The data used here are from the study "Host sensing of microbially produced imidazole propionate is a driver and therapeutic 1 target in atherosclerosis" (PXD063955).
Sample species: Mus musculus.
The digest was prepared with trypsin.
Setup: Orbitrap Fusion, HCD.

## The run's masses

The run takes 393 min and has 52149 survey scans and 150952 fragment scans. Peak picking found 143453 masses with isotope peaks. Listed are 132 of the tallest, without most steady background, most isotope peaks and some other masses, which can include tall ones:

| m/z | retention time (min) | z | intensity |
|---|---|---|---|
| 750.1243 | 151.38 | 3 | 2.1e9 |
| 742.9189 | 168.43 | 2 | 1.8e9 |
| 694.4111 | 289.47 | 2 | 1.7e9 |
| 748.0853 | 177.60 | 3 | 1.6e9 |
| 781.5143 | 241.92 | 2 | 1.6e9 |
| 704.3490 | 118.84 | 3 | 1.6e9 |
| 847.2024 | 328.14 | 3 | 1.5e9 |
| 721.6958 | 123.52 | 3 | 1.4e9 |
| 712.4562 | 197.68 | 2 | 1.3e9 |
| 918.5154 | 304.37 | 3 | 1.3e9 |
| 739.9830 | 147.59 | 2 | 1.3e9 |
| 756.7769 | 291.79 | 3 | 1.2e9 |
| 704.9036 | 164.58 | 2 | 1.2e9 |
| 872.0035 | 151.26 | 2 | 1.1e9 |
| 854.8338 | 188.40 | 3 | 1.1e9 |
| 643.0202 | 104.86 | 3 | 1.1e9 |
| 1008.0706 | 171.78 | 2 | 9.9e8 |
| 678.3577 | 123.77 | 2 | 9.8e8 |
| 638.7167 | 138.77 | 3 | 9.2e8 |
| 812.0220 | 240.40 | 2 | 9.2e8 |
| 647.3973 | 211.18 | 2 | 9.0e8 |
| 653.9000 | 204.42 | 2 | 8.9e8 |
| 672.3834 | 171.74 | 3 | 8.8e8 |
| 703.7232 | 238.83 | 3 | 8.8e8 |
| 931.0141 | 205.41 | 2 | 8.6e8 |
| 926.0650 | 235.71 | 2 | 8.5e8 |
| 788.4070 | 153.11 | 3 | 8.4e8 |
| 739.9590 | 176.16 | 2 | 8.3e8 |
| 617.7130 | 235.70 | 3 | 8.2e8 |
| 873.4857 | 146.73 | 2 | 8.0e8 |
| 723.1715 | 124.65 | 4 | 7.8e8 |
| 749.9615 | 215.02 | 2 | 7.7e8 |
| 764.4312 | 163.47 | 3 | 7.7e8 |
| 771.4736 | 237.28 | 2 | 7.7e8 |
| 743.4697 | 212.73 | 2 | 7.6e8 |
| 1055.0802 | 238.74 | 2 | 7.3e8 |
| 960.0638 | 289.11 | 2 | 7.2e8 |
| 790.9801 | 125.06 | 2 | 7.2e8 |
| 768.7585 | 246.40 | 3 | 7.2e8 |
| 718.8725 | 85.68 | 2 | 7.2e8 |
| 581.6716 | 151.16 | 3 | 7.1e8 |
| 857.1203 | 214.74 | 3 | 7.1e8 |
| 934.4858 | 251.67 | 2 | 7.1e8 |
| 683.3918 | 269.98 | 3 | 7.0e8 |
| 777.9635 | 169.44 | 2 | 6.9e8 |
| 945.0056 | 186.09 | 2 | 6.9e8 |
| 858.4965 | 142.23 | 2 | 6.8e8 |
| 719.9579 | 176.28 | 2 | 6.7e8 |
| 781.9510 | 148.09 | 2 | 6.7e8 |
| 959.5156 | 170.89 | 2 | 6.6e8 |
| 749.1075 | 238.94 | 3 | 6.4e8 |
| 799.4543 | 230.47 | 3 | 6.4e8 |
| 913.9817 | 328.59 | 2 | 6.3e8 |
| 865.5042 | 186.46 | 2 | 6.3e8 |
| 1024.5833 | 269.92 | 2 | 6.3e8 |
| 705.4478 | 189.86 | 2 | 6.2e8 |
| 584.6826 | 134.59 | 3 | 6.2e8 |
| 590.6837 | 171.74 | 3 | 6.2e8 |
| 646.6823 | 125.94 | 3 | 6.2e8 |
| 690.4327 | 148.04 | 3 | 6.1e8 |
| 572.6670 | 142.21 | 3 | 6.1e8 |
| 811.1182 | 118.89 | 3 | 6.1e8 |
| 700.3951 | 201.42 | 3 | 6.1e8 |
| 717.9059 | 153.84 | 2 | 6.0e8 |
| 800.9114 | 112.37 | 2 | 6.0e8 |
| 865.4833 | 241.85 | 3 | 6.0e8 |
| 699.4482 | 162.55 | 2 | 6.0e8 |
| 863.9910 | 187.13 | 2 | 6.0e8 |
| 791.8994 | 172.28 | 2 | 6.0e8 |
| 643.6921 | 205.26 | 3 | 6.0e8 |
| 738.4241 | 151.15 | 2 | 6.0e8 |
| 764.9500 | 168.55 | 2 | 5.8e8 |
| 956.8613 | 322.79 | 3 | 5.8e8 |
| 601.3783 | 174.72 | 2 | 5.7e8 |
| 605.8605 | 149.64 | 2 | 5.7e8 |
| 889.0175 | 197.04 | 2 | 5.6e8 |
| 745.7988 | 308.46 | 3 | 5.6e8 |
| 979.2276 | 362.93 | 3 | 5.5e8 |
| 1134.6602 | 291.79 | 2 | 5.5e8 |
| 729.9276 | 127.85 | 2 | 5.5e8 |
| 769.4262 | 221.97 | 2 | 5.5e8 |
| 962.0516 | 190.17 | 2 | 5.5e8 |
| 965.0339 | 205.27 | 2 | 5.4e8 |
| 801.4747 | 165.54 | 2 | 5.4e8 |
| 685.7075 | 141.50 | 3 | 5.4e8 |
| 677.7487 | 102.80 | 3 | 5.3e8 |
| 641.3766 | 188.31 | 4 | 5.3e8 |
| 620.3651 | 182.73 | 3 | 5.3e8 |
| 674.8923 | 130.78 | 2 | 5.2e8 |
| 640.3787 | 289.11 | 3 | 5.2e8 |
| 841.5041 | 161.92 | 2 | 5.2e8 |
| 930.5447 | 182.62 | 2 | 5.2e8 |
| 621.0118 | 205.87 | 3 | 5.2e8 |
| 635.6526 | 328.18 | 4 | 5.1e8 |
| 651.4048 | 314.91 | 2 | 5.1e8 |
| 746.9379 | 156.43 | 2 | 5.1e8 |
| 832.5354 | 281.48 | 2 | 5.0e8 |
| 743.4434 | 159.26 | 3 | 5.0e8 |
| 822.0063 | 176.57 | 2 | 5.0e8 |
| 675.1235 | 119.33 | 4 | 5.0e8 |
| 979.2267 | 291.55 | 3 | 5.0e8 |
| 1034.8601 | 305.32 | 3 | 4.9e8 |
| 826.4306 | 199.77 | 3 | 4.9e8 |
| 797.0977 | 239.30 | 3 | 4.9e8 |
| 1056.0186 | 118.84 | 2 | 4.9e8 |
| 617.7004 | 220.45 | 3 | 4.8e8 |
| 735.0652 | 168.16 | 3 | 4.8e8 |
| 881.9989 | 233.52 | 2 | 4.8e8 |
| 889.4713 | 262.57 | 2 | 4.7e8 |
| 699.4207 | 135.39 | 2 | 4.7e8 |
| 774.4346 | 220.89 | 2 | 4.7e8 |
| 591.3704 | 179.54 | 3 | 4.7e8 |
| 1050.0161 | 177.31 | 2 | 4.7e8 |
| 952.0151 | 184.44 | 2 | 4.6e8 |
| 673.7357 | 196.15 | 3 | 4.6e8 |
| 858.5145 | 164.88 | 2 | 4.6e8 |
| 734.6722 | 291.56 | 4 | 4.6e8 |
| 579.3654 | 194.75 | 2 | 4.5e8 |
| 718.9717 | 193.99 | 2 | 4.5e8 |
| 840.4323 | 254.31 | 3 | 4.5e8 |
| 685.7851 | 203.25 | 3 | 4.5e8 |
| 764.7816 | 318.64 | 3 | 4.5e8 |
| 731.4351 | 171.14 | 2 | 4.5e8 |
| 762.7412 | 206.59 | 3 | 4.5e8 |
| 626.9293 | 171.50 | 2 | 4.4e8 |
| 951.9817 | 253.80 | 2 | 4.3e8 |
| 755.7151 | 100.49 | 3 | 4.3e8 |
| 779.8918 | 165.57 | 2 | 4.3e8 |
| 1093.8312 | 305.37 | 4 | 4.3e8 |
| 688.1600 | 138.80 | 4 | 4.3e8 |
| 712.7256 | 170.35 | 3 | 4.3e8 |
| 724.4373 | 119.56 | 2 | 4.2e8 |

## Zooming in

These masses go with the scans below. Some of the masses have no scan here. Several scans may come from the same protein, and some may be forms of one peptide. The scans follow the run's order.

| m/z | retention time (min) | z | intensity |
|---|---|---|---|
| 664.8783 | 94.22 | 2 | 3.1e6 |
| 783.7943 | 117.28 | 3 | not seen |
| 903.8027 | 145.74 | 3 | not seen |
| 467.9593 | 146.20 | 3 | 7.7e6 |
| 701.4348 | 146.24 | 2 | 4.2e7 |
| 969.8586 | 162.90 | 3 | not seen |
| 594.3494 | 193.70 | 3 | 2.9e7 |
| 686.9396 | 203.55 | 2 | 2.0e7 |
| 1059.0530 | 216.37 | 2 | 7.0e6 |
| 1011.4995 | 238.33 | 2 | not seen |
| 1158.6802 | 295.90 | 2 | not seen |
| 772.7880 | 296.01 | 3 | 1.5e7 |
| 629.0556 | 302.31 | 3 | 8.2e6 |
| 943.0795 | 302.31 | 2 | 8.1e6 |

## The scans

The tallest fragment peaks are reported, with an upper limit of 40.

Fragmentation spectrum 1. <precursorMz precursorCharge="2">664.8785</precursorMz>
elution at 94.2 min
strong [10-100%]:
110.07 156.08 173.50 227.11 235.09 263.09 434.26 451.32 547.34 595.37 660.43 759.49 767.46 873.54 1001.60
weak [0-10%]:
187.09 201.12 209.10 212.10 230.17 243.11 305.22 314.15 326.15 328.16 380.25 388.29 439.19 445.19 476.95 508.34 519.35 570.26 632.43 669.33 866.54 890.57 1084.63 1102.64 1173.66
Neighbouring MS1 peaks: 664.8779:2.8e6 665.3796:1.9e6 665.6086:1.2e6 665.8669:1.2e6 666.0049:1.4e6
Top hit: [TMTpro]-EILVNQTAH
Probability correct: 0.99
Protein: SEC24 homolog D, COPII coat complex component (Sec24d, Q6NXL1)
Assignments:
y1: 156.08
b3: 660.43
b4: 759.49
H immonium: 110.07
b2: 547.34
b5: 873.54
y2: 227.11
b1: 434.26
b6: 1001.60
y3: 328.16
b7: 1102.64
internal NQ: 243.11
y2-H2O: 209.10
b7-H2O: 1084.63
y5: 570.26
a3: 632.43
a2: 519.35
cleaved tag: 305.22
y4-NH3: 439.19
y6: 669.33

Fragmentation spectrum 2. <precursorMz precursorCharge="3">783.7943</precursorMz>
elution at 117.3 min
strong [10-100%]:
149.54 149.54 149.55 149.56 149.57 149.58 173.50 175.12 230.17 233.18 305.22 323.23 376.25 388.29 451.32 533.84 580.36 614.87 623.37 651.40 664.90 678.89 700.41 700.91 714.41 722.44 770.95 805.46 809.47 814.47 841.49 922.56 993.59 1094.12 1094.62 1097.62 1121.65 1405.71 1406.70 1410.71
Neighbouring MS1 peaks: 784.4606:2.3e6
Top hit: [TMTpro]-AK[TMTpro]QEYQALSAAEK[TMTpro]
Probability correct: 0.99
Protein: Small ribosomal subunit protein mS27 (Mrps27, Q8BK72)
Assignments:
b6^2: 678.89
b7^2: 714.41
y5: 809.47
y1: 451.32
b8^2: 770.95
y6: 922.56
y4: 722.44
y3: 651.40
b5^2: 614.87
cleaved tag: 305.22
y2: 580.36
y7: 993.59
b9^2: 814.47
b9-H2O^2: 805.46
b1: 376.25
y8: 1121.65

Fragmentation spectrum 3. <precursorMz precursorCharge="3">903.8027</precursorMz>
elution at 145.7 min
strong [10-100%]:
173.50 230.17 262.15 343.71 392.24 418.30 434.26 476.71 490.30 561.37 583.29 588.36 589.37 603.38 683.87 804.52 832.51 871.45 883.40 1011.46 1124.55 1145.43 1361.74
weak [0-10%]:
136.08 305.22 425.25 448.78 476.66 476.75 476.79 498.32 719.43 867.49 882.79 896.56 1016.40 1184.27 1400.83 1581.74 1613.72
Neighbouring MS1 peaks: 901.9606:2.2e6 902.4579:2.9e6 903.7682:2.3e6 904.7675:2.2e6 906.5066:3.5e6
Top hit: [TMTpro]-GQVPPLVTTEC[Carbamidomethyl]VIQDQGHSSPR
Probability correct: 0.90
Protein: SEC24 homolog D, COPII coat complex component (Sec24d, Q6NXL1)
Assignments:
b3: 589.37
b2: 490.30
y10: 1124.55
y9: 1011.46
y8: 883.40
a3: 561.37
y5: 583.29
cleaved tag: 305.22
b6: 896.56
y14: 1613.72

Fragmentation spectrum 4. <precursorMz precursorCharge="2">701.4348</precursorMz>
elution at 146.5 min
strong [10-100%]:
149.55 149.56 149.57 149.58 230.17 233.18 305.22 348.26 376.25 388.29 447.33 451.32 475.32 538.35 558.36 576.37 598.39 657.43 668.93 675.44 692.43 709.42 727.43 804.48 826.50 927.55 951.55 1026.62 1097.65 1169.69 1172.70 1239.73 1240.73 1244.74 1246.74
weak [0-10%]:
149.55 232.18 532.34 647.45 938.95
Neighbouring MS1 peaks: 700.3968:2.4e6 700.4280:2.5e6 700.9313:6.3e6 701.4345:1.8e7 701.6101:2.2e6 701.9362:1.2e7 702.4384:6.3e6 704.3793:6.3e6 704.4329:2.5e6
Top hit: [TMTpro]-AVTVEFK[TMTpro]
Probability correct: 0.99
Protein: SEC24 homolog D, COPII coat complex component (Sec24d, Q6NXL1)
Assignments:
b1: 376.25
b5: 804.48
y3: 727.43
y2: 598.39
b2: 475.32
y1: 451.32
b3: 576.37
y5: 927.55
b4: 675.44
y6: 1026.62
b6: 951.55
cleaved tag: 305.22
y4: 826.50
a1: 348.26
b4-H2O: 657.43
b3-H2O: 558.36
prec-H2O^2: 692.43
a2: 447.33
y3-H2O: 709.42
a4: 647.45

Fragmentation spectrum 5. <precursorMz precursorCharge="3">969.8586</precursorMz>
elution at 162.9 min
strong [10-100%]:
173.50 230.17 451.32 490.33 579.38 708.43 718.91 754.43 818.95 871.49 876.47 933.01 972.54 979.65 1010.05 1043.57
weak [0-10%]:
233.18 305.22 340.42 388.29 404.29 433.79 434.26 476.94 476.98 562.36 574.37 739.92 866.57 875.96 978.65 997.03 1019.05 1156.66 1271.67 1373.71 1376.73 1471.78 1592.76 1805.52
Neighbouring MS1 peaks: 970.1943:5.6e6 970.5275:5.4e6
Top hit: [TMTpro]-EK[TMTpro]LPAC[Carbamidomethyl]EAEDLATYEQK[TMTpro]
Probability correct: 0.99
Protein: Small ribosomal subunit protein mS27 (Mrps27, Q8BK72)
Assignments:
b10^2: 876.47
y1: 451.32
b11^2: 933.01
y6: 1043.57
y5: 972.54
y4: 871.49
b3^2: 490.33
b3: 979.65
y3: 708.43
b8^2: 754.43
b7^2: 718.91
y2: 579.38
b13-H2O^2: 1010.05
b9^2: 818.95
b13^2: 1019.05
b2: 866.57
y7: 1156.66
b2^2: 433.79
b1: 434.26
y2-NH3: 562.36
b5^2: 574.37
cleaved tag: 305.22
y10: 1471.78

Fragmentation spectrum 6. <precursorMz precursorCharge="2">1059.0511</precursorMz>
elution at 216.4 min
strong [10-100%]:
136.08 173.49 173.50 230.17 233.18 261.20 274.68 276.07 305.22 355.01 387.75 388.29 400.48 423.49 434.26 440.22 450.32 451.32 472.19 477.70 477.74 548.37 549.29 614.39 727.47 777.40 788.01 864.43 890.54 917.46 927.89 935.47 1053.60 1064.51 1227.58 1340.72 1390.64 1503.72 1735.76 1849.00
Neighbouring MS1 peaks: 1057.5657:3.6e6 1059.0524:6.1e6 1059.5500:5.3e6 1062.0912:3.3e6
Top hit: [TMTpro]-EDLDSAEYYLYK[TMTpro]
Probability correct: 0.99
Protein: Small ribosomal subunit protein mS27 (Mrps27, Q8BK72)
Assignments:
y1: 451.32
b7: 1064.51
b8: 1227.58
y2: 614.39
b4: 777.40
b2: 549.29
y3: 727.47
b9: 1390.64
b1: 434.26
cleaved tag: 305.22
b5: 864.43
b6: 935.47
b10: 1503.72
y4: 890.54
y5: 1053.60
b6-H2O: 917.46
Y immonium: 136.08
y8: 1340.72

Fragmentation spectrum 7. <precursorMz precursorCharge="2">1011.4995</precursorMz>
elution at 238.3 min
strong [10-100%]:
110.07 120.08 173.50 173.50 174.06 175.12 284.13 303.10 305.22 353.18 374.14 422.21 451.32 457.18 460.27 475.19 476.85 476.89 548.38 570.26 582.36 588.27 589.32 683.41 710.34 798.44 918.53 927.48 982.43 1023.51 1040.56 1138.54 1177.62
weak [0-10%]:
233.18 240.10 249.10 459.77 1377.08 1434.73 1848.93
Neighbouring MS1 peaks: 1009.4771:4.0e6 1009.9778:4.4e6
Top hit: [Acetyl]-MEATLEQHLEDTMK[TMTpro]
Probability correct: 0.99
Protein: Ragulator complex protein LAMTOR5 (Lamtor5, Q9D1L9)
Assignments:
b4-H2O: 457.18
y5: 927.48
b5-H2O: 570.26
b3: 374.14
y6: 1040.56
b2: 303.10
y3: 683.41
y1: 451.32
b4: 475.19
y7: 1177.62
y4: 798.44
y7^2: 589.32
y2: 582.36
b1: 174.06
b8: 982.43
cleaved tag: 305.22
b5: 588.27
H immonium: 110.07
y9: 1434.73
y13: 1848.93

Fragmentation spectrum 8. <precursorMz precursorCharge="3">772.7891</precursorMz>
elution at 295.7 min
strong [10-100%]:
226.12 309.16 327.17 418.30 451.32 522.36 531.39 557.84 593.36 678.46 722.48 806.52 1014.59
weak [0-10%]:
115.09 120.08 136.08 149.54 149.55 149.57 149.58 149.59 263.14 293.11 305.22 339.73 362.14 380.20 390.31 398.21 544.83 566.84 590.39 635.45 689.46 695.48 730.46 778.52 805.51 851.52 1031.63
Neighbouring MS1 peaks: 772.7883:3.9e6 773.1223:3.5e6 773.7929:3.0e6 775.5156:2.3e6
Top hit: [TMTpro]-ILFQPQTAVYESLAK[TMTpro]
Probability correct: 0.99
Protein: SEC24 homolog D, COPII coat complex component (Sec24d, Q6NXL1)
Assignments:
b4: 806.52
y2: 522.36
y1: 451.32
internal PQT-H2O: 309.16
b3: 678.46
b2: 531.39
b1: 418.30
internal QP: 226.12
y4: 722.48
internal PQT: 327.17
y6: 1014.59
y3: 635.45
Y immonium: 136.08
F immonium: 120.08
cleaved tag: 305.22
y5: 851.52
a4: 778.52
internal YE: 293.11
a1: 390.31
internal PQTA: 398.21
b6: 1031.63
internal VY: 263.14

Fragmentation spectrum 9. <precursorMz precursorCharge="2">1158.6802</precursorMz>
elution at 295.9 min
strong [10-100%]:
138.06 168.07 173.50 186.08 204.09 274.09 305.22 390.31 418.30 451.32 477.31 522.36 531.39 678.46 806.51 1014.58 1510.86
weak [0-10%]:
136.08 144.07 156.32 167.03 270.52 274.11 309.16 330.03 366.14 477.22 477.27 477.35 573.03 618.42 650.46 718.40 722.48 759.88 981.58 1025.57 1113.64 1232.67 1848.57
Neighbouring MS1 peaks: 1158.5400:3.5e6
Same neutral mass as scan 8, at another charge and at about the same time. Recurring here: that scan's b1, b2, b3, b4, y1, y2, y4 and y6.
Top hit: [TMTpro]-ILFQPQTAVYESLAK[TMTpro]
Probability correct: 0.99
Protein: SEC24 homolog D, COPII coat complex component (Sec24d, Q6NXL1)
Assignments:
b1: 418.30
b4: 806.51
b2: 531.39
b3: 678.46
y1: 451.32
a1: 390.31
y2: 522.36
y6: 1014.58
y11: 1510.86
cleaved tag: 305.22
y7: 1113.64
a3: 650.46
y4: 722.48
y3-NH3: 618.42
Y immonium: 136.08

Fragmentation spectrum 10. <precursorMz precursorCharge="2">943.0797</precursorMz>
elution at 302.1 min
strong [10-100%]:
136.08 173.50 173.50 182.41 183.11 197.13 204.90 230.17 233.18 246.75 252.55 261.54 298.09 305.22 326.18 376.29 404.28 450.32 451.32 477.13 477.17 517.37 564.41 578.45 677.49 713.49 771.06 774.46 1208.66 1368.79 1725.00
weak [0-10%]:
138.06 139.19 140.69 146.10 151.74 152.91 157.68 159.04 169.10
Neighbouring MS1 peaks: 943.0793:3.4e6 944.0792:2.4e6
Top hit: [TMTpro]-VLPVYMNSLLK[TMTpro]
Probability correct: 0.99
Protein: SEC24 homolog D, COPII coat complex component (Sec24d, Q6NXL1)
Assignments:
b1: 404.28
y1: 451.32
b2: 517.37
a1: 376.29
cleaved tag: 305.22
y2: 564.41
y3: 677.49
y9: 1368.79
b4: 713.49
Y immonium: 136.08
internal PV: 197.13

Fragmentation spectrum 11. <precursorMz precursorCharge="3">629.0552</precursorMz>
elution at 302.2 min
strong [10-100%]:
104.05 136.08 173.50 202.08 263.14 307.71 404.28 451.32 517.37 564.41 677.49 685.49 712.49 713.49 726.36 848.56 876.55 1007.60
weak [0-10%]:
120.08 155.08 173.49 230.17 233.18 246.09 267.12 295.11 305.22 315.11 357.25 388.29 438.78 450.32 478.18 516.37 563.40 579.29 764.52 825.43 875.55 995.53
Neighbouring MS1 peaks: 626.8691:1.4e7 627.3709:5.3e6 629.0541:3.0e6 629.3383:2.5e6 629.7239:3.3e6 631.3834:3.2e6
The same neutral mass as scan 10, at another charge and at about the same time. Recurring here: that scan's b1, b2, b4, y1, y2 and y3.
Top hit: [TMTpro]-VLPVYMNSLLK[TMTpro]
Probability correct: 0.99
Protein: SEC24 homolog D, COPII coat complex component (Sec24d, Q6NXL1)
Assignments:
b4: 713.49
y1: 451.32
b2: 517.37
y2: 564.41
b5: 876.55
Y immonium: 136.08
b1: 404.28
M immonium: 104.05
internal VY: 263.14
a4: 685.49
b6: 1007.60
y3: 677.49
a5: 848.56
internal NS: 202.08
y4: 764.52
cleaved tag: 305.22
internal YM-CO: 267.12
internal MN: 246.09
internal YM: 295.11

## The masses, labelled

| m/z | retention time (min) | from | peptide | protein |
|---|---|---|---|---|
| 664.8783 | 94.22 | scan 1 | [TMTpro]-EILVNQTAH | Sec24d |
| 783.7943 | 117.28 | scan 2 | [TMTpro]-AK[TMTpro]QEYQALSAAEK[TMTpro] | Mrps27 |
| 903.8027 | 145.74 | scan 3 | [TMTpro]-GQVPPLVTTEC[Carbamidomethyl]VIQDQGHSSPR | Sec24d |
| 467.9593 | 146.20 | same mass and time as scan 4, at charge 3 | [TMTpro]-AVTVEFK[TMTpro] | Sec24d |
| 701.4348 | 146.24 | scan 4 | [TMTpro]-AVTVEFK[TMTpro] | Sec24d |
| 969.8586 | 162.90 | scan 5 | [TMTpro]-EK[TMTpro]LPAC[Carbamidomethyl]EAEDLATYEQK[TMTpro] | Mrps27 |
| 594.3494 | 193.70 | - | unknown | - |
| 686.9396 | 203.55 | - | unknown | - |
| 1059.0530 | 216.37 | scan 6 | [TMTpro]-EDLDSAEYYLYK[TMTpro] | Mrps27 |
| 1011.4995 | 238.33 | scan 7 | [Acetyl]-MEATLEQHLEDTMK[TMTpro] | Lamtor5 |
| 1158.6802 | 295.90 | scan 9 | [TMTpro]-ILFQPQTAVYESLAK[TMTpro] | Sec24d |
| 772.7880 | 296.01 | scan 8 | [TMTpro]-ILFQPQTAVYESLAK[TMTpro] | Sec24d |
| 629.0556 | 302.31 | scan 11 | [TMTpro]-VLPVYMNSLLK[TMTpro] | Sec24d |
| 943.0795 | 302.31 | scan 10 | [TMTpro]-VLPVYMNSLLK[TMTpro] | Sec24d |

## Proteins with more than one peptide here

- Scans 1, 3, 4, 8, 9, 10 and 11: 5 peptides of SEC24 homolog D, COPII coat complex component (Sec24d, Q6NXL1). These scans cover residues 289-310, 609-623, 726-732, 807-815 and 841-851 of its 1032 residues.
- Scans 2, 5 and 6: 3 peptides of Small ribosomal subunit protein mS27 (Mrps27, Q8BK72). These scans cover residues 83-94, 363-379 and 401-413 of its 415 residues.